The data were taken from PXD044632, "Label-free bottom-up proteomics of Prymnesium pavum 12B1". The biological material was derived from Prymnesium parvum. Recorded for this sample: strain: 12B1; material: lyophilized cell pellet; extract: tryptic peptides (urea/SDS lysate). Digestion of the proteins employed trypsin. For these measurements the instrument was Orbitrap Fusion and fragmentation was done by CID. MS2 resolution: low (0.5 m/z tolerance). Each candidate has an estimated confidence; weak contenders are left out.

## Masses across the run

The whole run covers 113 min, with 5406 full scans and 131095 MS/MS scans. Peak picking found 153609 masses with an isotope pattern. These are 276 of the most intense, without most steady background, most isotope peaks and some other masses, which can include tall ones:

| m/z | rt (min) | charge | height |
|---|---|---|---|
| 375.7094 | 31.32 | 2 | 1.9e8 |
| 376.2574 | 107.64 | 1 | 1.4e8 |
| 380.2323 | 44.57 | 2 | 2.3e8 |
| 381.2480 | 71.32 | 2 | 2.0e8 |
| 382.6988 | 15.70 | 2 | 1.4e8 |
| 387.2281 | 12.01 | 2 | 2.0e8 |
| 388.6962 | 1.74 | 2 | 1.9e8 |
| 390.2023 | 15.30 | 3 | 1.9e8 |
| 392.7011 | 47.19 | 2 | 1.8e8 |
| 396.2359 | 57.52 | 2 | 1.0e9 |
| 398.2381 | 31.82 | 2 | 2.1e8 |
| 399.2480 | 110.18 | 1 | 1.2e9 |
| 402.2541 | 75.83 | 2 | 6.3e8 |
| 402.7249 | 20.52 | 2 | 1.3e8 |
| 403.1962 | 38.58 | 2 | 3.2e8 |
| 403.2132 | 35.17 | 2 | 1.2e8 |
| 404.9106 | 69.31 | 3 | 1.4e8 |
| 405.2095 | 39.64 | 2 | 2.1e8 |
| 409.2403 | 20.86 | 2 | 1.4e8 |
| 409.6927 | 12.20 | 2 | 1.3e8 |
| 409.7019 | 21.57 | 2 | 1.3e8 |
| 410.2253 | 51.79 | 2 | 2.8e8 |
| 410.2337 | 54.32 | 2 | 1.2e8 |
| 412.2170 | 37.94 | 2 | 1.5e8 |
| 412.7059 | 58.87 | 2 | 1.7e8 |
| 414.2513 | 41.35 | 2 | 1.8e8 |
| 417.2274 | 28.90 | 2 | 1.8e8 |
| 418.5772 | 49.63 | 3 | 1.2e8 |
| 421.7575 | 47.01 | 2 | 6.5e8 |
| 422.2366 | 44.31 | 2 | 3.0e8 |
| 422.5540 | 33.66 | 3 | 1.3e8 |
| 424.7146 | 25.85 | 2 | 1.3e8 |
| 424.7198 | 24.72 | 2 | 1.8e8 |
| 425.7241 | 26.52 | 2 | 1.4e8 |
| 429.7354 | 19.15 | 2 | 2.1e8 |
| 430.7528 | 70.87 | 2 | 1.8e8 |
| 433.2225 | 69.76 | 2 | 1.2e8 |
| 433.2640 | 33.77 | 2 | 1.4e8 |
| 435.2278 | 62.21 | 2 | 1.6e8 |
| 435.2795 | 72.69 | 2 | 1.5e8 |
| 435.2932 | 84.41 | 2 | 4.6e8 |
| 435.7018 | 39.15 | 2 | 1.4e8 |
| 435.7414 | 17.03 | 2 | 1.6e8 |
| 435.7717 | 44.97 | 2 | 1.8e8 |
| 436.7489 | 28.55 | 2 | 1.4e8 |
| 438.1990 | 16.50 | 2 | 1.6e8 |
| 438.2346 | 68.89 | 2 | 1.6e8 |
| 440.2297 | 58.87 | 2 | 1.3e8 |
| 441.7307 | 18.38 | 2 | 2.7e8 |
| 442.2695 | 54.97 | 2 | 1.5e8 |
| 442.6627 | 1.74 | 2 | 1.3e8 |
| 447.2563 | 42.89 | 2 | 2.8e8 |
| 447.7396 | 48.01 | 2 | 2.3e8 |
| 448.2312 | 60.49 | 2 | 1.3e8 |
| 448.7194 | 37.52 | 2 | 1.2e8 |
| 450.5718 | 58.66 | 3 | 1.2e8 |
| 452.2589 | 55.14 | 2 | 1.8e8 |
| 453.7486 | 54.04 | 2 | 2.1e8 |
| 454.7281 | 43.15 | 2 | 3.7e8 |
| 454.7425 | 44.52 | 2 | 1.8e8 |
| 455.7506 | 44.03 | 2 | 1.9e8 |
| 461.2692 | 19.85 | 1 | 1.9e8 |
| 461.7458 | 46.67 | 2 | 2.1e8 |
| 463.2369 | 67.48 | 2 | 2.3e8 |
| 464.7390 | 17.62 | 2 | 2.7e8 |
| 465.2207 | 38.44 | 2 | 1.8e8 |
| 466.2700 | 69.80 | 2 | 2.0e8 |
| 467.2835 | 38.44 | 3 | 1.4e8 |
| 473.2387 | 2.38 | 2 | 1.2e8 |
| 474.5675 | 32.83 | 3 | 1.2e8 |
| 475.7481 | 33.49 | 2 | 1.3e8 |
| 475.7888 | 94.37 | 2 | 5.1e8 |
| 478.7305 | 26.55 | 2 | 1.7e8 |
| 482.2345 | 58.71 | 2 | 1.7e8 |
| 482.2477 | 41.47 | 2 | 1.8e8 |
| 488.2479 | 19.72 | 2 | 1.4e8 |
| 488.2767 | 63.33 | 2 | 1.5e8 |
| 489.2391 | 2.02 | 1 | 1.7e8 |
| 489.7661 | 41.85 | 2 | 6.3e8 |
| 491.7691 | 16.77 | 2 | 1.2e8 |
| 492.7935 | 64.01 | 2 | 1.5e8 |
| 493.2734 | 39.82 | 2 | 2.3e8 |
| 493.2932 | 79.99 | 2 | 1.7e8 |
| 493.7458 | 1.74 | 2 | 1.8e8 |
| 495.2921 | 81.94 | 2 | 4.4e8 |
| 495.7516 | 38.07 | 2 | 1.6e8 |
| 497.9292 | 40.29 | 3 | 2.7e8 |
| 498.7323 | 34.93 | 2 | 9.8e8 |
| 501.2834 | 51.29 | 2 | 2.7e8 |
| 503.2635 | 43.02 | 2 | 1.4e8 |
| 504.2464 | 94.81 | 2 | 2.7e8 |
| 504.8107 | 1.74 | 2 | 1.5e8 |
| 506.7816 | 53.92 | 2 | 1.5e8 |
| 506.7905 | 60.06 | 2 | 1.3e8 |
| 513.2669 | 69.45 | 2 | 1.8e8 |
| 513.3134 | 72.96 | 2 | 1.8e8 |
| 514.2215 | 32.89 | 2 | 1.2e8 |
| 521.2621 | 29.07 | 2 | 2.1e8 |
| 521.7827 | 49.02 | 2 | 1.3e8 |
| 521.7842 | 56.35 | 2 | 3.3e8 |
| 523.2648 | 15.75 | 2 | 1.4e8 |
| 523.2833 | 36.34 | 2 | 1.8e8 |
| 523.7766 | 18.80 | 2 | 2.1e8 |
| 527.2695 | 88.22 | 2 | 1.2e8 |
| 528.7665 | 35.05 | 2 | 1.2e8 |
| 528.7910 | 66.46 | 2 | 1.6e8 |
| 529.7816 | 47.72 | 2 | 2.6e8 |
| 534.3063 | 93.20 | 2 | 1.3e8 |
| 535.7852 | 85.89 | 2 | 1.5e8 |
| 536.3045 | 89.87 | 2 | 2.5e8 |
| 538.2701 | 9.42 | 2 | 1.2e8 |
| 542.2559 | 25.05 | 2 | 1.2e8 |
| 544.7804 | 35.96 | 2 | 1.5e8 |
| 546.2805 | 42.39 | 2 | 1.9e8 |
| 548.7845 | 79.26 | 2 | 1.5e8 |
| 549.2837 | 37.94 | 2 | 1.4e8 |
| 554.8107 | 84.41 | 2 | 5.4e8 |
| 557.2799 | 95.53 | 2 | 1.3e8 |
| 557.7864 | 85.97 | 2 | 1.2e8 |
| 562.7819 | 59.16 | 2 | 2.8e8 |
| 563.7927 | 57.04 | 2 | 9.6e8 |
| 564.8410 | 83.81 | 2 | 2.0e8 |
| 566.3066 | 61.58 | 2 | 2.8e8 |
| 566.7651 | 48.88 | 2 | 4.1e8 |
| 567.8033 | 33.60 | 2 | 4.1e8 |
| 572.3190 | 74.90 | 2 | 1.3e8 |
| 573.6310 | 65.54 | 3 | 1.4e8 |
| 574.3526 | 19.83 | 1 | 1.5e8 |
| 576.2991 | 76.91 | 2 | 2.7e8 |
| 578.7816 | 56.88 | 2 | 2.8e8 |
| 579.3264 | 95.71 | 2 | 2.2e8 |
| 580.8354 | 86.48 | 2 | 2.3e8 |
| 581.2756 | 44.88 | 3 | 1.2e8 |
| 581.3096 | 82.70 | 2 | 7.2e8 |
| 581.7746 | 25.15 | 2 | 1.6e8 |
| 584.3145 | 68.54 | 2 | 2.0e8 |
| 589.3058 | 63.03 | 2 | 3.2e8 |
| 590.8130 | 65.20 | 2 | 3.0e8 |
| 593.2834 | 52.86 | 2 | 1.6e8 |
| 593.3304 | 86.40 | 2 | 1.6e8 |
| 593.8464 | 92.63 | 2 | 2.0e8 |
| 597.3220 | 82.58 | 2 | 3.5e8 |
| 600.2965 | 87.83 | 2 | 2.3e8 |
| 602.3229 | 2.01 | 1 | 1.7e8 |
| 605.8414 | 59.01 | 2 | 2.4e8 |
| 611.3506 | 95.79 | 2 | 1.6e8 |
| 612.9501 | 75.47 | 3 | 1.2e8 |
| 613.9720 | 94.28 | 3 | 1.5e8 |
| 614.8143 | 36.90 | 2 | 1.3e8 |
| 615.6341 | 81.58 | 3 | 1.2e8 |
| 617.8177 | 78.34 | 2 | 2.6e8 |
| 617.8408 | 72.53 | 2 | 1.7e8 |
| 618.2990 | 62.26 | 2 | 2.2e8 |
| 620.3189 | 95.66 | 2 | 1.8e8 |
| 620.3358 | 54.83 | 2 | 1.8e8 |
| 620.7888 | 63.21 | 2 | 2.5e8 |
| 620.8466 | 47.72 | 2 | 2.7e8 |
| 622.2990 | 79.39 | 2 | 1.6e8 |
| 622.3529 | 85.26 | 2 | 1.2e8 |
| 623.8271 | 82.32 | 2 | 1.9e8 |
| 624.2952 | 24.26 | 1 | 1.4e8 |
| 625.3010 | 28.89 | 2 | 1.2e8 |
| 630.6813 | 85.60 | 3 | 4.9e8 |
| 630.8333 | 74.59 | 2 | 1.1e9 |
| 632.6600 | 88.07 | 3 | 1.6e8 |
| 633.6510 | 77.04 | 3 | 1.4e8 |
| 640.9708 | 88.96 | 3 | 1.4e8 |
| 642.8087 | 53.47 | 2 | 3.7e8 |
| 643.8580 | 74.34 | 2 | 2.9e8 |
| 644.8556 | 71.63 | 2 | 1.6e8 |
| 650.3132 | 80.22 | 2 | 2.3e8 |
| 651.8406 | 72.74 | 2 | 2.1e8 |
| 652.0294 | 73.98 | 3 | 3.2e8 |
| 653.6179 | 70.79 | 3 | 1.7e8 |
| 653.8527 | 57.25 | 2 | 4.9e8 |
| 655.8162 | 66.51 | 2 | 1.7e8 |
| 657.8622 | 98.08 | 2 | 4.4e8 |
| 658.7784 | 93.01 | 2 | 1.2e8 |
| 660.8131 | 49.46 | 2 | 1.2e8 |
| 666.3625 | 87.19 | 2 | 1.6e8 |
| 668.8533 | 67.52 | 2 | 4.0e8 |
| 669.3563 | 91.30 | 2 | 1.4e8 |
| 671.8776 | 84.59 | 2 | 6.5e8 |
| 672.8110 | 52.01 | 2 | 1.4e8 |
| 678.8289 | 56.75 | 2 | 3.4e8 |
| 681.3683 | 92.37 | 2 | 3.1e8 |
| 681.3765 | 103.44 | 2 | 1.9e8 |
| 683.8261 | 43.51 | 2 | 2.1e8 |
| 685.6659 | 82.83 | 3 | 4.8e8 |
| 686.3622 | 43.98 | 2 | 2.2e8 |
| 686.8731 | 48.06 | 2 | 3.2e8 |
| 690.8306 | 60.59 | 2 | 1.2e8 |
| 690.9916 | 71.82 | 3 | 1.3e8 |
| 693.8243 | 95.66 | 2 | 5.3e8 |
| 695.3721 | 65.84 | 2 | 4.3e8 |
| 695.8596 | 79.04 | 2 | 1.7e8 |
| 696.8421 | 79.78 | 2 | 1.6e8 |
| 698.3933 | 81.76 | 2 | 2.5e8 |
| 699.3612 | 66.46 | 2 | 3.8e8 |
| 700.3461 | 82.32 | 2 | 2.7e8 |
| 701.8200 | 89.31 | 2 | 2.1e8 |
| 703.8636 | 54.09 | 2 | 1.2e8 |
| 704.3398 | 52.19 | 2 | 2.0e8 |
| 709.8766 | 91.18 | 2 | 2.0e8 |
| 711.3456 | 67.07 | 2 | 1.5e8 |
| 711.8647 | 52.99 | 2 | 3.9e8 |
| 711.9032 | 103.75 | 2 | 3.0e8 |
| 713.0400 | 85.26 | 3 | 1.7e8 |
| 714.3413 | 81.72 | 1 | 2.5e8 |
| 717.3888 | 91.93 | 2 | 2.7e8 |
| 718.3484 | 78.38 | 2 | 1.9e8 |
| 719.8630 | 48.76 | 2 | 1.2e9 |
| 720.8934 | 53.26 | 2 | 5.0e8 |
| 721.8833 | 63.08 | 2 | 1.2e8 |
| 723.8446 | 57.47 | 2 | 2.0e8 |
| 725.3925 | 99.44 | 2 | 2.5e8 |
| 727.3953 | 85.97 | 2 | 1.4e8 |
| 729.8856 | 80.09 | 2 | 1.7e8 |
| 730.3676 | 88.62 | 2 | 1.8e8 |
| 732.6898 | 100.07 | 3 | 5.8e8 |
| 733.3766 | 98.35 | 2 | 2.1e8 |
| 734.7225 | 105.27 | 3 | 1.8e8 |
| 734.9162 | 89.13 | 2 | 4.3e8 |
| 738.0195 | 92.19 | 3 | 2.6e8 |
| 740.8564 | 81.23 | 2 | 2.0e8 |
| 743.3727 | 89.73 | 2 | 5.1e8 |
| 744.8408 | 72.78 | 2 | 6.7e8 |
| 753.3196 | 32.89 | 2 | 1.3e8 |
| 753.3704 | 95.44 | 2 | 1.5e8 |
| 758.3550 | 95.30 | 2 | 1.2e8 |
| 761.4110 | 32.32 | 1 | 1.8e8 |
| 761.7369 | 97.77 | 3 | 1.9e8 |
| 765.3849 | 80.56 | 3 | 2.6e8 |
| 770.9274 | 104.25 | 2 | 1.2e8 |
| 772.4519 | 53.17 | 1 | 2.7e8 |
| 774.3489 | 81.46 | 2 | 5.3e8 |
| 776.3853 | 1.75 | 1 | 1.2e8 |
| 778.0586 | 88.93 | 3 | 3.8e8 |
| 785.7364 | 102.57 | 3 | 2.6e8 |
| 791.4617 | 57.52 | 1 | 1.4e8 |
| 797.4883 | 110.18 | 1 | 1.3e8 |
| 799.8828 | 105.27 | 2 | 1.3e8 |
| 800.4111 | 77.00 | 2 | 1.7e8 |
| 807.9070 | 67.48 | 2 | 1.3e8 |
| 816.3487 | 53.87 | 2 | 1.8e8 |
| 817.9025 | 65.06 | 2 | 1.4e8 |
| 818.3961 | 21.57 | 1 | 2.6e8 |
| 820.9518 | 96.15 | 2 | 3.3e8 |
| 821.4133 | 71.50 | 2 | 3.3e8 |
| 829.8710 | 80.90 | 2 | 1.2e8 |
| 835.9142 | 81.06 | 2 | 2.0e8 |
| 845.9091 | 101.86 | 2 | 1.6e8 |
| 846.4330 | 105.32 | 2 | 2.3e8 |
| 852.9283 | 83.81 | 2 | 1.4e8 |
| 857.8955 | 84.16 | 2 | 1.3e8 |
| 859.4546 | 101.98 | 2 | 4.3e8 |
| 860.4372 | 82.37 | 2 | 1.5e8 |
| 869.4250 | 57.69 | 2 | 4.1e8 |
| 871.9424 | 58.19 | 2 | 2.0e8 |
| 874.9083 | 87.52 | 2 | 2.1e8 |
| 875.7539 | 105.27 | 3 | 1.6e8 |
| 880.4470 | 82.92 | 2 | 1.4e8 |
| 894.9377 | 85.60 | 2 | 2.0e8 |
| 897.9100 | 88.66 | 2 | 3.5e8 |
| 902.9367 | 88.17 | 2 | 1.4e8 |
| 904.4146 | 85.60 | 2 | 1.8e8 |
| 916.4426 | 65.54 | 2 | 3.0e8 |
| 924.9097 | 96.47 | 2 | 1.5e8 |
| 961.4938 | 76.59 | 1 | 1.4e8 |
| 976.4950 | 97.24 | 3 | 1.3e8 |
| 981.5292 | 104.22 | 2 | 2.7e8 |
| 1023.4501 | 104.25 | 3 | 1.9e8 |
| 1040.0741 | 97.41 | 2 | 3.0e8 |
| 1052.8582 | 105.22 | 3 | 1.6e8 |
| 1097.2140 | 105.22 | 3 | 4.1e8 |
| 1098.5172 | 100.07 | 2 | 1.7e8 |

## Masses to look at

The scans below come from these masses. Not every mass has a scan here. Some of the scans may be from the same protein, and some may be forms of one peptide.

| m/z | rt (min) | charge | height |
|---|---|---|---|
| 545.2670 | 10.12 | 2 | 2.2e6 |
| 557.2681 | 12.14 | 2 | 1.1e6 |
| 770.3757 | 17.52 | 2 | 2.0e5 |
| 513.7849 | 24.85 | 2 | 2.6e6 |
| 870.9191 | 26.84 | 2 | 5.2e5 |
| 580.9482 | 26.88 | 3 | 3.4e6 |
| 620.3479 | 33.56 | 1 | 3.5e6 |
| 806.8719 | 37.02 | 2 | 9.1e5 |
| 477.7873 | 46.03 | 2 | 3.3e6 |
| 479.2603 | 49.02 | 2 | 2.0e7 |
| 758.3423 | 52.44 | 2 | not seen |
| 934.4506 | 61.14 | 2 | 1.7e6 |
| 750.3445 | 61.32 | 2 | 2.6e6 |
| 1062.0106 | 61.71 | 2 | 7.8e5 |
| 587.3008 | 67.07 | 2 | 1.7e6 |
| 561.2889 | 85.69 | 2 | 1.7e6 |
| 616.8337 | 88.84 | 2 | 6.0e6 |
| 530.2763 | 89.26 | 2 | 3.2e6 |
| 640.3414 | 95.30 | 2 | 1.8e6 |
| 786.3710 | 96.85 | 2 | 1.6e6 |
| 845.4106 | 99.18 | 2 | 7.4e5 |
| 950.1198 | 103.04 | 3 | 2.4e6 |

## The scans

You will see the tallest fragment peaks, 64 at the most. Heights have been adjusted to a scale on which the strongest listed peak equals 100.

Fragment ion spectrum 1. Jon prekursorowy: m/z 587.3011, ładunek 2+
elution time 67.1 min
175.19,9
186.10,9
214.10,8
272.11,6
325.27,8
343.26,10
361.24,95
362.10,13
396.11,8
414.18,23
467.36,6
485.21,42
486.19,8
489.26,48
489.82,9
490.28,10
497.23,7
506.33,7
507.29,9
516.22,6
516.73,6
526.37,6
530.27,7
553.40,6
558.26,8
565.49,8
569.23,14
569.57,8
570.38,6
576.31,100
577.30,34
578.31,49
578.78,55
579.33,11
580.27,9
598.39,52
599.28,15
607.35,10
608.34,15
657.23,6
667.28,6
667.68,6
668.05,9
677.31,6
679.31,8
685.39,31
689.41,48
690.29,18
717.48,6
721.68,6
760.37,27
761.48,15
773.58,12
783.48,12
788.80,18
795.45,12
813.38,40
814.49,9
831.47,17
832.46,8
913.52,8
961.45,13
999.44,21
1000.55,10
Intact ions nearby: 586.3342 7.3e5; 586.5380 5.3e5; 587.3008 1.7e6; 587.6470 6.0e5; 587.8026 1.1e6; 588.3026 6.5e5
Best hit: AAAEAALSQWR (99%)
Protein: Nuclear protein MDM1 (AB1Y20_014480, A0AB34IDU3)
Fragment matches: 175.19: y1, 186.10: a3, 214.10: b3, 325.27: b4-H2O, 343.26: b4, 361.24: y2, 362.10: y2 M+1, 396.11: b5-H2O, 414.18: b5, 467.36: b6-H2O, 485.21: b6, 486.19: b6 M+1, 489.26: y3, 516.22: y9 2+, 558.26: y4-H2O, 576.31: y4, 577.30: y4 M+1, 578.78: prec-H2O 2+, 598.39: b7, 599.28: b7 M+1, 667.28: b8-H2O, 685.39: b8, 689.41: y5, 690.29: y5 M+1, 760.37: y6, 761.48: y6 M+1, 795.45: b9-H2O, 813.38: b9, 814.49: b9 M+1, 831.47: y7, 832.46: y7 M+1, 999.44: b10, 1000.55: b10 M+1

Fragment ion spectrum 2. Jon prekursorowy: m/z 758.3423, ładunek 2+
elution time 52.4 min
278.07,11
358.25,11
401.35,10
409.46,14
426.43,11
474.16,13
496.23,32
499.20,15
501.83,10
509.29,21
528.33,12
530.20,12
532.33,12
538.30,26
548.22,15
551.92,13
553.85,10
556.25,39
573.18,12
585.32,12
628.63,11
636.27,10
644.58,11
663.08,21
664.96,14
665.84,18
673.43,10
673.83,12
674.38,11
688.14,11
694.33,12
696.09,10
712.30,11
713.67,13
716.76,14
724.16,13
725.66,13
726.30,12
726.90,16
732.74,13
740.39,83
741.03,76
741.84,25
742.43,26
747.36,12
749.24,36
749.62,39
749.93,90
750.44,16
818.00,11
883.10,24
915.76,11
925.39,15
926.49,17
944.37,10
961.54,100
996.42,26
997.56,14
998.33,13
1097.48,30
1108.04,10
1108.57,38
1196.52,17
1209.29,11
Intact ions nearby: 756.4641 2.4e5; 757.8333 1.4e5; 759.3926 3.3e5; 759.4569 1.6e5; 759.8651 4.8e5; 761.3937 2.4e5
Best hit: M(ox)ATVTATSEVAC(cam)MK (90%)
Protein: cGMP-dependent protein kinase (AB1Y20_009319, A0AB34K408)
Fragment matches: 278.07: y2, 509.29: y4, 573.18: b6-H2O, 674.38: b7-H2O, 749.62: prec-H2O 2+, 925.39: y8, 996.42: y9, 997.56: y9 M+1, 1097.48: y10, 1196.52: y11

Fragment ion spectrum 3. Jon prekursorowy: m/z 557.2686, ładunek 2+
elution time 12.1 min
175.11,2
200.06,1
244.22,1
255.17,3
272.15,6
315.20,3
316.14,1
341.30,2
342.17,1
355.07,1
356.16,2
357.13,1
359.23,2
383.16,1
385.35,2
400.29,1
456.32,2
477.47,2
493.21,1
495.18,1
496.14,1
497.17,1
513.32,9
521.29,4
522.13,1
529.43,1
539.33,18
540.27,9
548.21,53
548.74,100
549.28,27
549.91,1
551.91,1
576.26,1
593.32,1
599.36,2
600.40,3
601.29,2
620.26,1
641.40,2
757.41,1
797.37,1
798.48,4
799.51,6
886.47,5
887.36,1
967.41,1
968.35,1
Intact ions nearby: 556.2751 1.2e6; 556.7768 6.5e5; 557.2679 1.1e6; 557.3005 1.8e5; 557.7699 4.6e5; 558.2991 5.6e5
Best hit: QVEHVMNEK (90%)
Protein: cGMP-dependent protein kinase (AB1Y20_009319, A0AB34K408)
Fragment matches: 521.29: y4, 522.13: y4 M+1, 548.74: prec-H2O 2+, 886.47: y7, 887.36: y7 M+1

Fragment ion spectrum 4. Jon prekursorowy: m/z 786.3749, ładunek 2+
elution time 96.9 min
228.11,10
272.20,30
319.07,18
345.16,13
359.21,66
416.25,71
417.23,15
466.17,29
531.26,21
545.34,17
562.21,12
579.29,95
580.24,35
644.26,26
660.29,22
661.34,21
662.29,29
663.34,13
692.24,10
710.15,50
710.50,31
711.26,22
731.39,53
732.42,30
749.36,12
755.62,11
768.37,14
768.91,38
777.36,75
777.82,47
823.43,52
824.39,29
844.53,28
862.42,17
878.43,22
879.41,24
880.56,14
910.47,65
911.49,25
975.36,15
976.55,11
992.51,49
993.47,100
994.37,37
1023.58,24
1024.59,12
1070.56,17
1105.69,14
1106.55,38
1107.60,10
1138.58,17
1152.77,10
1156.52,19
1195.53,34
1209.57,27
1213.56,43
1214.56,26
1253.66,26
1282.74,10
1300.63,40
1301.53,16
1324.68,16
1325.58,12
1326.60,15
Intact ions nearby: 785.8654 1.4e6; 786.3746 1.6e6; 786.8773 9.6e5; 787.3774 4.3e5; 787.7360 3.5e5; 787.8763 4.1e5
Best hit: GGTFGELSLMYGSPR (99%)
Protein: cGMP-dependent protein kinase (AB1Y20_009319, A0AB34K408)
Fragment matches: 272.20: y2, 345.16: b4-H2O, 359.21: y3, 416.25: y4, 417.23: y4 M+1, 531.26: b6-H2O, 562.21: y5-NH3, 579.29: y5, 580.24: y5 M+1, 644.26: b7-H2O, 662.29: b7, 663.34: b7 M+1, 692.24: y6-H2O, 710.15: y6, 731.39: b8-H2O, 732.42: b8-H2O M+1, 749.36: b8, 777.36: prec-H2O 2+, 823.43: y7, 824.39: y7 M+1, 862.42: b9, 910.47: y8, 911.49: y8 M+1, 993.47: b10, 994.37: b10 M+1, 1023.58: y9, 1024.59: y9 M+1, 1138.58: b11-H2O, 1156.52: b11, 1195.53: b12-H2O, 1209.57: y11, 1213.56: b12, 1214.56: b12 M+1, 1300.63: b13, 1301.53: b13 M+1

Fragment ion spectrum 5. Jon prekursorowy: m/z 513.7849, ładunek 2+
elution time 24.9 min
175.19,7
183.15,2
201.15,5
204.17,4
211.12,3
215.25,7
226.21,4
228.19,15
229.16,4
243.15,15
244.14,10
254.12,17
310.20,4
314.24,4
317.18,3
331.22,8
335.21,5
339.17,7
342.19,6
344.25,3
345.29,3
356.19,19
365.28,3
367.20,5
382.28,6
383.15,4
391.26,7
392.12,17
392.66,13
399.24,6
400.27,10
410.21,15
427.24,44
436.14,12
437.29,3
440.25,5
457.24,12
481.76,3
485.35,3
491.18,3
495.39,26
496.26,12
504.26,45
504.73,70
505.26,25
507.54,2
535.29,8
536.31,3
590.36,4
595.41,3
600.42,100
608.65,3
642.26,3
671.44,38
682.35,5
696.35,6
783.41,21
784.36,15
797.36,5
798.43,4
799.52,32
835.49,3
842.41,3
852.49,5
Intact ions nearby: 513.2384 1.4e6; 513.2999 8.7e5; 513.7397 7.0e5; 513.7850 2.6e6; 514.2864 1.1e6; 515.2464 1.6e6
Best hit: LNQAPTAGVR (99%)
Protein: Nuclear protein MDM1 (AB1Y20_014480, A0AB34IDU3)
Fragment matches: 175.19: y1, 211.12: b2-NH3, 228.19: b2, 243.15: y5-H2O 2+, 314.24: y3-NH3, 331.22: y3, 339.17: b3-NH3, 356.19: b3, 399.24: a4, 400.27: y8 2+, 410.21: b4-NH3, 427.24: b4, 457.24: y9 2+, 485.35: y5-H2O, 504.73: prec-H2O 2+, 600.42: y6, 671.44: y7, 696.35: b7, 799.52: y8, 835.49: b9-NH3, 852.49: b9

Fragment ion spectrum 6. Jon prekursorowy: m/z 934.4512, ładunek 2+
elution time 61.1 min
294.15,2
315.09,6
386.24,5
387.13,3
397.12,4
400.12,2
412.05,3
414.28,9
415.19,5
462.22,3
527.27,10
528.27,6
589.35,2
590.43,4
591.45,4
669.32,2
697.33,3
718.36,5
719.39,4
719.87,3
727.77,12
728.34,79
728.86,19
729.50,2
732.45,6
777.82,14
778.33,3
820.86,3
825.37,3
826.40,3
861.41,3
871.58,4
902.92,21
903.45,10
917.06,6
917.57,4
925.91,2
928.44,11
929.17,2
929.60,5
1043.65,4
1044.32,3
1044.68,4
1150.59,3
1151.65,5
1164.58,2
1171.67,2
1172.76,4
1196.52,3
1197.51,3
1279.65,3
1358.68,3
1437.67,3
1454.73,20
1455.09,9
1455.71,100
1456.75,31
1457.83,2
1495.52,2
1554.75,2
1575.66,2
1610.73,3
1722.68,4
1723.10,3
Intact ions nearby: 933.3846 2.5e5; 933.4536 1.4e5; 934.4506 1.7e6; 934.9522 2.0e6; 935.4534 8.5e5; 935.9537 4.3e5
Best hit: GQEVPGEQDPIQQSDIK (99%)
Protein: cGMP-dependent protein kinase (AB1Y20_009319, A0AB34K408)
Fragment matches: 315.09: b3, 386.24: a4, 397.12: b4-NH3, 414.28: b4, 462.22: y4, 590.43: y5, 669.32: a7, 697.33: b7, 718.36: y6, 728.34: y13 2+, 777.82: y14 2+, 825.37: b8, 928.44: y8, 1043.65: y9, 1150.59: b11, 1171.67: y10, 1437.67: y13-NH3, 1454.73: y13

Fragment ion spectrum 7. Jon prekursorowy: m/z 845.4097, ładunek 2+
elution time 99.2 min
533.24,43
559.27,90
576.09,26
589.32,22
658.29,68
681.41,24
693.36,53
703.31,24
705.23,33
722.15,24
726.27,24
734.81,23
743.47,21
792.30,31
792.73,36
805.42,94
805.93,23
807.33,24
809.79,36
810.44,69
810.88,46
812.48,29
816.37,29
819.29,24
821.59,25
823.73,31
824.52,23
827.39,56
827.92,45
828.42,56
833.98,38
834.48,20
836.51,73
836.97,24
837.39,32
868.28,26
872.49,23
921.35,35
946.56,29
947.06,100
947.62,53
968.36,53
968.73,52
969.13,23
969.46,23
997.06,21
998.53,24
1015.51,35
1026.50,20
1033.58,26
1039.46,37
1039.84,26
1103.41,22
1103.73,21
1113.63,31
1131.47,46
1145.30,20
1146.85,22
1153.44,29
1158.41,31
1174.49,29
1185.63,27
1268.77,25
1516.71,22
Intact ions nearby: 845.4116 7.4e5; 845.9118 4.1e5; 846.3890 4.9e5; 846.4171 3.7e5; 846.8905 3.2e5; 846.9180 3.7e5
Best hit: SSTFNNAYFVGDLVR (90%)
Protein: Amine oxidase domain-containing protein (AB1Y20_001998, A0AB34J7U8)
Fragment matches: 559.27: y5, 658.29: y6, 722.15: b7, 805.42: y7, 836.51: prec-H2O 2+, 868.28: b8-NH3, 968.36: y8, 1039.46: y9, 1131.47: b10, 1153.44: y10

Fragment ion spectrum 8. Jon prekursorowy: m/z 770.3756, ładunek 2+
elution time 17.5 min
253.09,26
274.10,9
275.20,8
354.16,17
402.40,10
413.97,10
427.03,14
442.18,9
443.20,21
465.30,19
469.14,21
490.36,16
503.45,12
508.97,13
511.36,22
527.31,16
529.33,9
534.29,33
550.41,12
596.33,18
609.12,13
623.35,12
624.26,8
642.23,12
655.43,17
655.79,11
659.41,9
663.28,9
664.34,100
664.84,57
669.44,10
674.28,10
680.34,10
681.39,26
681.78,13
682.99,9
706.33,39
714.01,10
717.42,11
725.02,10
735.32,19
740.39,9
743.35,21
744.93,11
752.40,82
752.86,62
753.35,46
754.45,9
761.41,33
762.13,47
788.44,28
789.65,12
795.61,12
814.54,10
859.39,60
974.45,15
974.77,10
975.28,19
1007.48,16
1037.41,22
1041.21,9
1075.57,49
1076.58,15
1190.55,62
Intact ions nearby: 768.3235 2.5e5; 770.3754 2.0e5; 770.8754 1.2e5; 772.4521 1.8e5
Best hit: IVHDTDANGNTQVR (99%)
Protein: Uncharacterized protein (AB1Y20_013181, A0AB34IMP0)
Fragment matches: 274.10: y2, 402.40: y3, 465.30: b4, 503.45: y4, 663.28: b6-H2O, 664.34: y12 2+, 681.39: b6, 714.01: y13 2+, 752.40: b7, 761.41: prec-H2O 2+, 788.44: y7, 859.39: y8, 974.45: y9, 1037.41: b10, 1075.57: y10, 1076.58: y10 M+1, 1190.55: y11

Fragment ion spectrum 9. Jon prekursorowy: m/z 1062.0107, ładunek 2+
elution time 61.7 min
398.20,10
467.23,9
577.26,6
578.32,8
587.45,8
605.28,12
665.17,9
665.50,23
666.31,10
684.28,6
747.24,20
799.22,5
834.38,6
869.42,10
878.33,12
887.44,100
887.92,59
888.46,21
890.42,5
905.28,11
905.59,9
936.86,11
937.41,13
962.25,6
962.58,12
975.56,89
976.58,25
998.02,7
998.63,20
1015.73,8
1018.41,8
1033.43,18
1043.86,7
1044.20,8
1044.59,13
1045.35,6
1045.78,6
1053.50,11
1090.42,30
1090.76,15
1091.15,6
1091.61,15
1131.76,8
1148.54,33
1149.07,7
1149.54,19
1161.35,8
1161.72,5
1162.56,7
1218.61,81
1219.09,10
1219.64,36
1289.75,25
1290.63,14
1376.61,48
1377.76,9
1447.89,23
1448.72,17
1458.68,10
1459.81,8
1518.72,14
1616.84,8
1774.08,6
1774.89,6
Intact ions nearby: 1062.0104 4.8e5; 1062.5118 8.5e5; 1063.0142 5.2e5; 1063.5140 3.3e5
Best hit: SYVPSAAASAGADPNVSASSSVK (99%)
Protein: Nuclear protein MDM1 (AB1Y20_014480, A0AB34IDU3)
Fragment matches: 577.26: a6, 578.32: y6, 587.45: b6-H2O, 605.28: b6, 665.50: y7, 666.31: y7 M+1, 747.24: b8, 834.38: b9, 878.33: y9, 887.92: y20 2+, 905.28: b10, 937.41: y21 2+, 962.58: b11, 975.56: y10, 976.58: y10 M+1, 1015.73: b12-H2O, 1018.41: y22 2+, 1033.43: b12, 1090.42: y11, 1148.54: b13, 1161.35: y12, 1218.61: y13, 1289.75: y14, 1290.63: y14 M+1, 1376.61: y15, 1377.76: y15 M+1, 1447.89: y16, 1448.72: y16 M+1, 1458.68: b16, 1459.81: b16 M+1, 1518.72: y17, 1616.84: b18

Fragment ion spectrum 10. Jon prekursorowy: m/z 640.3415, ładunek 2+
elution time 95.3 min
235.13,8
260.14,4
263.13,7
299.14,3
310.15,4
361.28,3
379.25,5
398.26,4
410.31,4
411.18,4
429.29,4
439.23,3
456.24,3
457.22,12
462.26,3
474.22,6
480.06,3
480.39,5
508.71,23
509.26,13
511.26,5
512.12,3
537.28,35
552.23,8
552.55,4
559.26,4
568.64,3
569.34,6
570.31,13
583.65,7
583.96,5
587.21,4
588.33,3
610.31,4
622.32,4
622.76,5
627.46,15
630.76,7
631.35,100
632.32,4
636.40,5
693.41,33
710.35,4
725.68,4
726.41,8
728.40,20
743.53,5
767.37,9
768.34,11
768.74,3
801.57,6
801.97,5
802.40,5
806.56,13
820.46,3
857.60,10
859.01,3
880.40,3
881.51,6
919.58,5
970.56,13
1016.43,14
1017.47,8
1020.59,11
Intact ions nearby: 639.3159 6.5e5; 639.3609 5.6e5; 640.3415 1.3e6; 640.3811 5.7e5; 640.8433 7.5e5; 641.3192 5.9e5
Best hit: QMTILGVGTFGR (99%)
Protein: cGMP-dependent protein kinase (AB1Y20_009319, A0AB34K408)
Fragment matches: 260.14: b2, 379.25: y3, 456.24: b4-H2O, 457.22: b4-NH3, 462.26: y4-H2O, 474.22: b4, 480.39: y4, 537.28: y5, 559.26: a5, 569.34: b5-H2O, 570.31: b5-NH3, 587.21: b5, 627.46: b6-NH3, 631.35: prec-H2O 2+, 636.40: y6, 693.41: y7, 726.41: b7-NH3, 743.53: b7, 806.56: y8, 919.58: y9, 1020.59: y10

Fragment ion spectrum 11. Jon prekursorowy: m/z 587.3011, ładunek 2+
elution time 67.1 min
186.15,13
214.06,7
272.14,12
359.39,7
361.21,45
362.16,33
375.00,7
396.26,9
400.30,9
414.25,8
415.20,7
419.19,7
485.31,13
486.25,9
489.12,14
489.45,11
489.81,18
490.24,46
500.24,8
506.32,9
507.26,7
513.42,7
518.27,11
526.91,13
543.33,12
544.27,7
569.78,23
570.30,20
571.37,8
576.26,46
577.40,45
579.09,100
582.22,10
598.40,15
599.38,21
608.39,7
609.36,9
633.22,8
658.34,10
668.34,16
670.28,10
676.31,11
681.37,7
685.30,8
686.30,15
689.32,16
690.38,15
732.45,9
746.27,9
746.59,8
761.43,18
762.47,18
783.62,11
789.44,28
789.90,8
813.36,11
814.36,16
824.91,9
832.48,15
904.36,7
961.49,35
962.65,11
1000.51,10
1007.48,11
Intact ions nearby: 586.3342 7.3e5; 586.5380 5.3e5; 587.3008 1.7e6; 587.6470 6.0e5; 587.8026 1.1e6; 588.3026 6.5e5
Same precursor as scan 1 and at about the same time. The peaks in common include scan 1's b6, b7, b8, b9, y2, y3, y4 and y5.
Best hit: AAAEAALSQWR (99%)
Protein: Nuclear protein MDM1 (AB1Y20_014480, A0AB34IDU3)
Fragment matches: 186.15: a3, 214.06: b3, 361.21: y2, 396.26: b5-H2O, 414.25: b5, 485.31: b6, 489.12: y3, 576.26: y4, 598.40: b7, 685.30: b8, 689.32: y5, 813.36: b9

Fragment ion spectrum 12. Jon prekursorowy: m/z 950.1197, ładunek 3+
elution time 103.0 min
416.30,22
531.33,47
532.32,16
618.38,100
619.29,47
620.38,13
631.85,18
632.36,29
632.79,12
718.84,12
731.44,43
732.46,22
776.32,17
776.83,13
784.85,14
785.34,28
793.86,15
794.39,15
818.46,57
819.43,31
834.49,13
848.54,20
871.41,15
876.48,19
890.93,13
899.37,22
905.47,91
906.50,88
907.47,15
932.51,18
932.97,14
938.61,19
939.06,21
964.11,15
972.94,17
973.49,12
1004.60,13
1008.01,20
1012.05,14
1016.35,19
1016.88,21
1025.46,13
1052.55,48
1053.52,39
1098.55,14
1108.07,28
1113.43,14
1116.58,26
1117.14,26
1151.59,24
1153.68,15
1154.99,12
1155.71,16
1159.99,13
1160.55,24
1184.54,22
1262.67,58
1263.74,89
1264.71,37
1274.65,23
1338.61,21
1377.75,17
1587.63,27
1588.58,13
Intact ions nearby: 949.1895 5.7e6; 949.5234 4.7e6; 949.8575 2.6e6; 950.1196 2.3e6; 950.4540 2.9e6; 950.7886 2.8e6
Best hit: SDEATQHITEATSTNPLFSSLSDLQR (90%)
Protein: cGMP-dependent protein kinase (AB1Y20_009319, A0AB34K408)
Fragment matches: 416.30: y3, 531.33: y4, 532.32: y4 M+1, 618.38: y5, 619.29: y5 M+1, 631.85: y11 2+, 632.36: b6, 731.44: y6, 732.46: y6 M+1, 784.85: b15-H2O 2+, 793.86: b15 2+, 818.46: y7, 819.43: y7 M+1, 905.47: y8, 972.94: b18 2+, 1016.35: b19 2+, 1052.55: y9, 1053.52: y9 M+1, 1262.67: y11

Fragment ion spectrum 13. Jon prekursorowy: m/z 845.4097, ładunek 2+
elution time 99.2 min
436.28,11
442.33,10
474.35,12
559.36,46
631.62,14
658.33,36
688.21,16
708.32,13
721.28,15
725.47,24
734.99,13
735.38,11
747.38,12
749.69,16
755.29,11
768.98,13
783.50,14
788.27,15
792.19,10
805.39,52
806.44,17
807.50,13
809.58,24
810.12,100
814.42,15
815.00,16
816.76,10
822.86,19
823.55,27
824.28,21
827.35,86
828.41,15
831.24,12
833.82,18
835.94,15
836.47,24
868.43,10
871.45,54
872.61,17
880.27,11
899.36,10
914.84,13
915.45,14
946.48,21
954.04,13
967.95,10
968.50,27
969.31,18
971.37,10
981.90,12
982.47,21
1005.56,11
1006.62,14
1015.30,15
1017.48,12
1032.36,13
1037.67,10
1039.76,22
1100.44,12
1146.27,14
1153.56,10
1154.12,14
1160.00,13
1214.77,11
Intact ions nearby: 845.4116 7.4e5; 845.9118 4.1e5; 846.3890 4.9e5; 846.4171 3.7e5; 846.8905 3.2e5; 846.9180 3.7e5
The same precursor as scan 7 and at about the same time. The peaks in common include that scan's y5, y6, y7, y8 and y10.
Best hit: SSTFNNAYFVGDLVR (99%)
Protein: Amine oxidase domain-containing protein (AB1Y20_001998, A0AB34J7U8)
Fragment matches: 559.36: y5, 658.33: y6, 805.39: y7, 806.44: y7 M+1, 836.47: prec-H2O 2+, 968.50: y8, 969.31: y8 M+1, 1032.36: b9, 1153.56: y10

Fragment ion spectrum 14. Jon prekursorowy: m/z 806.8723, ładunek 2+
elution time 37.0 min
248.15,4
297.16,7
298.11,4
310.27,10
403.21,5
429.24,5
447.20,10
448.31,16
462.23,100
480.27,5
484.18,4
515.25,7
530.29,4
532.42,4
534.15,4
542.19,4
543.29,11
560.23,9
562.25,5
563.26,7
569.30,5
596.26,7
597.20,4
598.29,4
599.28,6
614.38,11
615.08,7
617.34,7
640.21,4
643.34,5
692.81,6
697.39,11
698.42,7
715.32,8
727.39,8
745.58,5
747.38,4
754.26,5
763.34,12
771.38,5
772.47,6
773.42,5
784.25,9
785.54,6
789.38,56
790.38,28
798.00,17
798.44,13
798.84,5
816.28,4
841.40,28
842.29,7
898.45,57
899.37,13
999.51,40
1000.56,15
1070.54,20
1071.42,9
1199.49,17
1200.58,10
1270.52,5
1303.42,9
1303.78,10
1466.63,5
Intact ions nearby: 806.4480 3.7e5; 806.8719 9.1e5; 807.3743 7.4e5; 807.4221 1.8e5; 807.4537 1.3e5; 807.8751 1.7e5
Best hit: VGVSAEATGGGSSNEYK (99%)
Protein: cGMP-dependent protein kinase (AB1Y20_009319, A0AB34K408)
Fragment matches: 310.27: y2, 515.25: a6, 543.29: b6, 596.26: b7-H2O, 614.38: b7, 640.21: y5, 697.39: b8-H2O, 715.32: b8, 727.39: y6, 772.47: b9, 784.25: y7, 798.00: prec-H2O 2+, 841.40: y8, 842.29: y8 M+1, 898.45: y9, 899.37: y9 M+1, 999.51: y10, 1000.56: y10 M+1, 1070.54: y11, 1071.42: y11 M+1, 1199.49: y12, 1200.58: y12 M+1, 1270.52: y13, 1303.78: b15, 1466.63: b16

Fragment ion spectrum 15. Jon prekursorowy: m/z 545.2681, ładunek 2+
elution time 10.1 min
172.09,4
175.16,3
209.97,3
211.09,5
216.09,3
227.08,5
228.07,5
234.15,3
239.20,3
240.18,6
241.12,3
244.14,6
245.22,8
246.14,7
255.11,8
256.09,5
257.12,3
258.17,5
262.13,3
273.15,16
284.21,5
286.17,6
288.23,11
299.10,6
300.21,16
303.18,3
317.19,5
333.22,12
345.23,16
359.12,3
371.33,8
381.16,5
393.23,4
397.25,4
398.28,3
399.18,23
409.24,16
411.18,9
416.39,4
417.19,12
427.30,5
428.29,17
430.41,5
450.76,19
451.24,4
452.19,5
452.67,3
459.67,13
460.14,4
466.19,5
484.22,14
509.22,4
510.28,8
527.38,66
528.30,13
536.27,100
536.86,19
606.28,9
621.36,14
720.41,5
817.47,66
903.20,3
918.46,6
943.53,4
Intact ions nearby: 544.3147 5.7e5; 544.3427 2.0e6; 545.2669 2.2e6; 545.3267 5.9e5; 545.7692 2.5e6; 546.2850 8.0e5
Best hit: GNTPVHSYSK (99%)
Protein: cGMP-dependent protein kinase (AB1Y20_009319, A0AB34K408)
Fragment matches: 172.09: b2, 216.09: y2-H2O, 234.15: y2, 245.22: a3, 255.11: b3-H2O, 273.15: b3, 397.25: y3, 409.24: y7 2+, 450.76: y8-H2O 2+, 451.24: b5-H2O, 452.19: b5-NH3, 459.67: y8 2+, 466.19: y4-H2O, 484.22: y4, 536.27: prec-H2O 2+, 606.28: b6, 621.36: y5, 720.41: y6, 817.47: y7, 918.46: y8, 943.53: b9

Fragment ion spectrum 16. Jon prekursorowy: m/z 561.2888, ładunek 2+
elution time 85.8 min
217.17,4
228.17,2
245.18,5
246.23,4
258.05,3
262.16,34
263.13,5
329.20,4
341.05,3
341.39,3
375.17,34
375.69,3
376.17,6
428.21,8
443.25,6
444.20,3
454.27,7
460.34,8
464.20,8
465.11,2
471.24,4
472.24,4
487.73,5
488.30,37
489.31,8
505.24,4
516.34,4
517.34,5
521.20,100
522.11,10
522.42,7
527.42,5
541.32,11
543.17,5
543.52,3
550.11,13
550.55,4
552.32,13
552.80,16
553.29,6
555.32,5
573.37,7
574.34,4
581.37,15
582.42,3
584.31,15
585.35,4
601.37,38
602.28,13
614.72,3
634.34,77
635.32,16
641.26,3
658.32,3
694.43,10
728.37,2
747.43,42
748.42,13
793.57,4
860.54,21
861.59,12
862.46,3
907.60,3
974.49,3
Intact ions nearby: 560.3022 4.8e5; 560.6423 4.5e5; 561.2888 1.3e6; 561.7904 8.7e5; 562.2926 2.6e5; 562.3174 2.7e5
Best hit: no confident match

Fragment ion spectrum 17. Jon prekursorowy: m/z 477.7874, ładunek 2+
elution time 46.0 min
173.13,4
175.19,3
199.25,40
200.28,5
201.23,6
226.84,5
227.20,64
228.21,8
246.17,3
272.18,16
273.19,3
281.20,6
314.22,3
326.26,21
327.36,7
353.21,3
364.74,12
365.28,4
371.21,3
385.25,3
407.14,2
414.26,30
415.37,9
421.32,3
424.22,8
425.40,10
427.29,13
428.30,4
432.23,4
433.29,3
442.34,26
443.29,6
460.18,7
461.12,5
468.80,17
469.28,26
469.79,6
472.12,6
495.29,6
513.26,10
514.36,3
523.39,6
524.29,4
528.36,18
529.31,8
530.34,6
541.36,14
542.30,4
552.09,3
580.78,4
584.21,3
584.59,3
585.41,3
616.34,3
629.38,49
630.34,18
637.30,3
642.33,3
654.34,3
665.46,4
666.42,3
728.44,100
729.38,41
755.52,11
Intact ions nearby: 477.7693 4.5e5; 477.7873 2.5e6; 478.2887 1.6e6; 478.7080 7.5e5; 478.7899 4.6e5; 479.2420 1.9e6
Best hit: LLVTNPAAR (99%)
Protein: cGMP-dependent protein kinase (AB1Y20_009319, A0AB34K408)
Fragment matches: 175.19: y1, 199.25: a2, 227.20: b2, 246.17: y2, 326.26: b3, 364.74: y7 2+, 414.26: y4, 415.37: y4 M+1, 427.29: b4, 428.30: b4 M+1, 468.80: prec-H2O 2+, 523.39: b5-H2O, 528.36: y5, 529.31: y5 M+1, 541.36: b5, 542.30: b5 M+1, 629.38: y6, 630.34: y6 M+1, 728.44: y7, 729.38: y7 M+1

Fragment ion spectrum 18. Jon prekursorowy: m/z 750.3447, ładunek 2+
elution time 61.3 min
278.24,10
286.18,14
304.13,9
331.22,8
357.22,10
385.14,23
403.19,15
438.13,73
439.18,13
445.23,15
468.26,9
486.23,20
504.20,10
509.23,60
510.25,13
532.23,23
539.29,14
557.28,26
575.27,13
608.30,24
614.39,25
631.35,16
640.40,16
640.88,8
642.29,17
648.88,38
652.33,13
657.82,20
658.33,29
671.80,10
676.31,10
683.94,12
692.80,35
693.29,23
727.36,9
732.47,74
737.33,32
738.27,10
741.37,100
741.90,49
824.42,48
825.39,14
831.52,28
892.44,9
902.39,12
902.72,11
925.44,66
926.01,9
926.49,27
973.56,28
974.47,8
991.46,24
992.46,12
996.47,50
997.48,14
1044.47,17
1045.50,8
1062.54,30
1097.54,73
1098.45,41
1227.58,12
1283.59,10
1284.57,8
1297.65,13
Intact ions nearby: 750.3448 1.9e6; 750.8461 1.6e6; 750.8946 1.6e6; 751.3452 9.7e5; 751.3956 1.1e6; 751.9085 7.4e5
Against scan 2, this peptide measures about 16.00 Da lighter. Shared peaks include that scan's y2, y4, y8, y9 and y10.
Best hit: MATVTATSEVAC(cam)MK (99%)
Protein: cGMP-dependent protein kinase (AB1Y20_009319, A0AB34K408)
Fragment matches: 278.24: y2, 286.18: b3-H2O, 304.13: b3, 385.14: b4-H2O, 403.19: b4, 438.13: y3, 439.18: y3 M+1, 486.23: b5-H2O, 504.20: b5, 509.23: y4, 510.25: y4 M+1, 557.28: b6-H2O, 575.27: b6, 608.30: y5, 658.33: b7-H2O, 676.31: b7, 737.33: y6, 738.27: y6 M+1, 741.37: prec-H2O 2+, 824.42: y7, 825.39: y7 M+1, 892.44: b9, 925.44: y8, 973.56: b10-H2O, 974.47: b10-H2O M+1, 991.46: b10, 992.46: b10 M+1, 996.47: y9, 997.48: y9 M+1, 1044.47: b11-H2O, 1045.50: b11-H2O M+1, 1062.54: b11, 1097.54: y10, 1098.45: y10 M+1, 1297.65: y12

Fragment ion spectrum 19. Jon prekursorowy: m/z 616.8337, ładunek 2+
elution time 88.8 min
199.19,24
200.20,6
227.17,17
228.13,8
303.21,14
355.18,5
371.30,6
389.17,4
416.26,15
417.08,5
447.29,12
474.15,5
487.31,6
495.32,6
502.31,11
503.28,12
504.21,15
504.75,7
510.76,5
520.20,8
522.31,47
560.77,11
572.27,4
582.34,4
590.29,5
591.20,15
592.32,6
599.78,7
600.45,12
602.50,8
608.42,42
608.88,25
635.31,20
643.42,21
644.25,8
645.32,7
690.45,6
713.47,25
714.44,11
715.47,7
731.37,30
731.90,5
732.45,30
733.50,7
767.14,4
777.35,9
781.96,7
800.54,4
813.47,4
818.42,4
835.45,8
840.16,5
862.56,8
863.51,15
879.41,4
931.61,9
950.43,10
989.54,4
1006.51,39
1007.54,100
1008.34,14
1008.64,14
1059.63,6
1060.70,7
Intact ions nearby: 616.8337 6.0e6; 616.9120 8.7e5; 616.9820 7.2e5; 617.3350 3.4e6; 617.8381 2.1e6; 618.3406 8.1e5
Best hit: LLGSMSDILQR (99%)
Protein: cGMP-dependent protein kinase (AB1Y20_009319, A0AB34K408)
Fragment matches: 199.19: a2, 227.17: b2, 303.21: y2, 371.30: b4, 416.26: y3, 417.08: y3 M+1, 502.31: b5, 504.21: y9 2+, 560.77: y10 2+, 713.47: y6-H2O, 714.44: y6-H2O M+1, 731.37: y6, 862.56: y7, 989.54: y9-NH3, 1006.51: y9

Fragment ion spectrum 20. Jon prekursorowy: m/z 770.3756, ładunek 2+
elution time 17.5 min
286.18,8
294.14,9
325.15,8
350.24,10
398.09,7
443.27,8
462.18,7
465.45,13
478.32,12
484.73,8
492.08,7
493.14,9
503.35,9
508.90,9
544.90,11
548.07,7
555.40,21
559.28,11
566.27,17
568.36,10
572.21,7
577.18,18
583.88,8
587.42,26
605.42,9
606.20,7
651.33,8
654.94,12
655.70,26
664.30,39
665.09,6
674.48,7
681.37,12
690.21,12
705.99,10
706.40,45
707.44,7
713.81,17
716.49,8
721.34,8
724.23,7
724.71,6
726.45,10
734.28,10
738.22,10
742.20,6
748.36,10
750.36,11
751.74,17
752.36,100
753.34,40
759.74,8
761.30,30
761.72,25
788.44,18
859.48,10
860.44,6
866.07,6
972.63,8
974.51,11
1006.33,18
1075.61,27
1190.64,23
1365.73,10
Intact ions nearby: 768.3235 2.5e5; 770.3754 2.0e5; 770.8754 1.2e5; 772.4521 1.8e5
Same precursor as scan 8 and at about the same time. Recurring here: that scan's y4, y7, y8, y9, y10, y11, y12 2+ and y13 2+.
Best hit: IVHDTDANGNTQVR (99%)
Protein: Uncharacterized protein (AB1Y20_013181, A0AB34IMP0)
Fragment matches: 350.24: b3, 462.18: b9 2+, 503.35: y4, 566.27: b5, 664.30: y12 2+, 674.48: y6, 681.37: b6, 713.81: y13 2+, 752.36: b7, 753.34: b7 M+1, 761.30: prec-H2O 2+, 788.44: y7, 859.48: y8, 860.44: y8 M+1, 974.51: y9, 1075.61: y10, 1190.64: y11, 1365.73: b13

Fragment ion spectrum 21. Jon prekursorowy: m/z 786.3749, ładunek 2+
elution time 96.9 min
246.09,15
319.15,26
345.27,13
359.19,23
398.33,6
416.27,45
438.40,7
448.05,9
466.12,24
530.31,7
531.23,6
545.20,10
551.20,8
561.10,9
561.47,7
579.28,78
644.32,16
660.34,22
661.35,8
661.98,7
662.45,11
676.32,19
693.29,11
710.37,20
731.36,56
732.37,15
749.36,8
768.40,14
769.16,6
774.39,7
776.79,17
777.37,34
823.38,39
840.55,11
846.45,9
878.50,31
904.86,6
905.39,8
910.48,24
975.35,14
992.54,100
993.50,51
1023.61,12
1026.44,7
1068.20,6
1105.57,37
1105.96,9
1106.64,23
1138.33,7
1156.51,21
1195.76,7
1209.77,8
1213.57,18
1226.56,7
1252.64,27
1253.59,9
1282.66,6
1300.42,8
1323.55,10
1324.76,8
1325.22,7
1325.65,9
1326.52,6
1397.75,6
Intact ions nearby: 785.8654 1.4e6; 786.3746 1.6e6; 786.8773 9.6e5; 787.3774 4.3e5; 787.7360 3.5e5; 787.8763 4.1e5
The same precursor as scan 4 and at about the same time. Recurring here: that scan's b12, y3, y4, y5, y6, y7, y8 and y9.
Best hit: GGTFGELSLMYGSPR (99%)
Protein: cGMP-dependent protein kinase (AB1Y20_009319, A0AB34K408)
Fragment matches: 345.27: b4-H2O, 359.19: y3, 398.33: y4-H2O, 416.27: y4, 579.28: y5, 644.32: b7-H2O, 662.45: b7, 693.29: y6-NH3, 710.37: y6, 731.36: b8-H2O, 732.37: b8-H2O M+1, 749.36: b8, 777.37: prec-H2O 2+, 823.38: y7, 910.48: y8, 1023.61: y9, 1156.51: b11, 1213.57: b12, 1282.66: b13-H2O, 1397.75: b14

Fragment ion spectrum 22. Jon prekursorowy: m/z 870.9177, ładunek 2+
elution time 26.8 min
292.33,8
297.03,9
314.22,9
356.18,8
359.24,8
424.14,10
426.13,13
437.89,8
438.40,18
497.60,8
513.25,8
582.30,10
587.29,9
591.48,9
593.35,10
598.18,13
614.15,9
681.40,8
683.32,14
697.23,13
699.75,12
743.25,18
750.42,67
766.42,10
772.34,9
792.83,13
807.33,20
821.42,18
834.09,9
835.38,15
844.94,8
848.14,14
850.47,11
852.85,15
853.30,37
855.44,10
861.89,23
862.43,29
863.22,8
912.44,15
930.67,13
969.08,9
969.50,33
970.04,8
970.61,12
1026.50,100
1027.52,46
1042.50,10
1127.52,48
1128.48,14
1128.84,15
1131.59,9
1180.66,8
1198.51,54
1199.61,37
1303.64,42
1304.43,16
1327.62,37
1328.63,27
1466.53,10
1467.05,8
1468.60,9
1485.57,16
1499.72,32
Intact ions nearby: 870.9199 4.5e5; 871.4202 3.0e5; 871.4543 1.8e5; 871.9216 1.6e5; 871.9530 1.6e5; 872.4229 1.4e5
Against scan 14, the neutral mass is about 128.09 Da heavier. Recurring here: scan 14's b9, b15 and b16. Shifted by that mass: scan 14's y2 to 438.40 (y3 here), y6 to 855.44 (y7 here), y7 to 912.44 (y8 here), y8 to 969.50 (y9 here), y9 to 1026.50 (y10 here).
Best hit: VGVSAEATGGGSSNEYKK (99%)
Protein: cGMP-dependent protein kinase (AB1Y20_009319, A0AB34K408)
Fragment matches: 438.40: y3, 681.40: y5, 699.75: y14 2+, 750.42: y6-H2O, 772.34: b9, 792.83: y16 2+, 821.42: y17 2+, 855.44: y7, 861.89: prec-H2O 2+, 912.44: y8, 969.50: y9, 1026.50: y10, 1027.52: y10 M+1, 1042.50: b13-H2O, 1127.52: y11, 1128.48: y11 M+1, 1180.66: y12-H2O, 1198.51: y12, 1199.61: y12 M+1, 1303.64: b15, 1327.62: y13, 1328.63: y13 M+1, 1466.53: b16, 1485.57: y15

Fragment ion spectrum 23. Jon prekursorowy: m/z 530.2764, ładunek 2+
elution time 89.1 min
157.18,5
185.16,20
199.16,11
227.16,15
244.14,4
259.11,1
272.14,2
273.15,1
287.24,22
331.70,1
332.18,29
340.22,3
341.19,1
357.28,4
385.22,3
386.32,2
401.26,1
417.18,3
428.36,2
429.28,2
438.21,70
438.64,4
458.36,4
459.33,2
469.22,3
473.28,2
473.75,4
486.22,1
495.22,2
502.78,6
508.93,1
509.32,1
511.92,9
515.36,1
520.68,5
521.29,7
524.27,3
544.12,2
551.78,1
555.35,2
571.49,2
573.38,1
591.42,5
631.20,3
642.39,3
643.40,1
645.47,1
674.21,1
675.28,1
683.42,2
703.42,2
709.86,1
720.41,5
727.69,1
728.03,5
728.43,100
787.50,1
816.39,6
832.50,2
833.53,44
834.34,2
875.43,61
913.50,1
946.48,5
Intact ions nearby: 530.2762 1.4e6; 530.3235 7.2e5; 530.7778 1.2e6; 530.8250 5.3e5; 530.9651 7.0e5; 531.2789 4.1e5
Best hit: LAFPSYFSK (99%)
Protein: cGMP-dependent protein kinase (AB1Y20_009319, A0AB34K408)
Fragment matches: 157.18: a2, 185.16: b2, 332.18: b3, 438.21: y7 2+, 473.75: y8 2+, 521.29: prec-H2O 2+, 631.20: y5, 728.43: y6, 875.43: y7, 946.48: y8

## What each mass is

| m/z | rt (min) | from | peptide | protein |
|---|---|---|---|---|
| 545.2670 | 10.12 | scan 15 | GNTPVHSYSK | cGMP-dependent protein kinase (A0AB34K408) |
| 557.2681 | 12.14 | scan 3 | QVEHVMNEK | cGMP-dependent protein kinase (A0AB34K408) |
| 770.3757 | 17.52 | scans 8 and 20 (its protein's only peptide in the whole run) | IVHDTDANGNTQVR | Uncharacterized protein (A0AB34IMP0) (rests on one peptide) |
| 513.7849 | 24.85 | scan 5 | LNQAPTAGVR | Nuclear protein MDM1 (A0AB34IDU3) |
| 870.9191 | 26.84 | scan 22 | VGVSAEATGGGSSNEYKK | cGMP-dependent protein kinase (A0AB34K408) |
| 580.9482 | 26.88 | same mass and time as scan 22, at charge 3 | VGVSAEATGGGSSNEYKK | cGMP-dependent protein kinase (A0AB34K408) |
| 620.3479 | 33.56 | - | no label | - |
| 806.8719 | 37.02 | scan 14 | VGVSAEATGGGSSNEYK | cGMP-dependent protein kinase (A0AB34K408) |
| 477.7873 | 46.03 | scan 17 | LLVTNPAAR | cGMP-dependent protein kinase (A0AB34K408) |
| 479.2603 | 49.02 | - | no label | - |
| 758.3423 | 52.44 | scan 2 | M(ox)ATVTATSEVAC(cam)MK | cGMP-dependent protein kinase (A0AB34K408) |
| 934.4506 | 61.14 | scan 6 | GQEVPGEQDPIQQSDIK | cGMP-dependent protein kinase (A0AB34K408) |
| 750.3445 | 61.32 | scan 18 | MATVTATSEVAC(cam)MK | cGMP-dependent protein kinase (A0AB34K408) |
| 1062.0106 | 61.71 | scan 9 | SYVPSAAASAGADPNVSASSSVK | Nuclear protein MDM1 (A0AB34IDU3) |
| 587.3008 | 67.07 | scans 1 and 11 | AAAEAALSQWR | Nuclear protein MDM1 (A0AB34IDU3) |
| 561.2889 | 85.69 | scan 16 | no label | - |
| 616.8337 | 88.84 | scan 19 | LLGSMSDILQR | cGMP-dependent protein kinase (A0AB34K408) |
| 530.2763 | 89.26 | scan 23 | LAFPSYFSK | cGMP-dependent protein kinase (A0AB34K408) |
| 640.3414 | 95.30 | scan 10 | QMTILGVGTFGR | cGMP-dependent protein kinase (A0AB34K408) |
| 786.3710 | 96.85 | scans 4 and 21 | GGTFGELSLMYGSPR | cGMP-dependent protein kinase (A0AB34K408) |
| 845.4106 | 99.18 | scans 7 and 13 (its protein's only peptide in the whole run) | SSTFNNAYFVGDLVR | Amine oxidase domain-containing protein (A0AB34J7U8) (rests on one peptide) |
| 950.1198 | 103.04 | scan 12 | SDEATQHITEATSTNPLFSSLSDLQR | cGMP-dependent protein kinase (A0AB34K408) |

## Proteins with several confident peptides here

- Scans 1, 5, 9 and 11: 3 peptides of Nuclear protein MDM1 (AB1Y20_014480, A0AB34IDU3). These scans cover residues 252-261, 295-305 and 365-387 of its 440 residues.
- Scans 2, 3, 4, 6, 10, 12, 14, 15, 17, 18, 19, 21, 22 and 23: 12 peptides of cGMP-dependent protein kinase (AB1Y20_009319, A0AB34K408). These scans cover residues 14-30, 58-75, 81-106, 150-174, 425-438, 447-457, 481-492, 520-528, 691-699 and 708-716 of its 788 residues.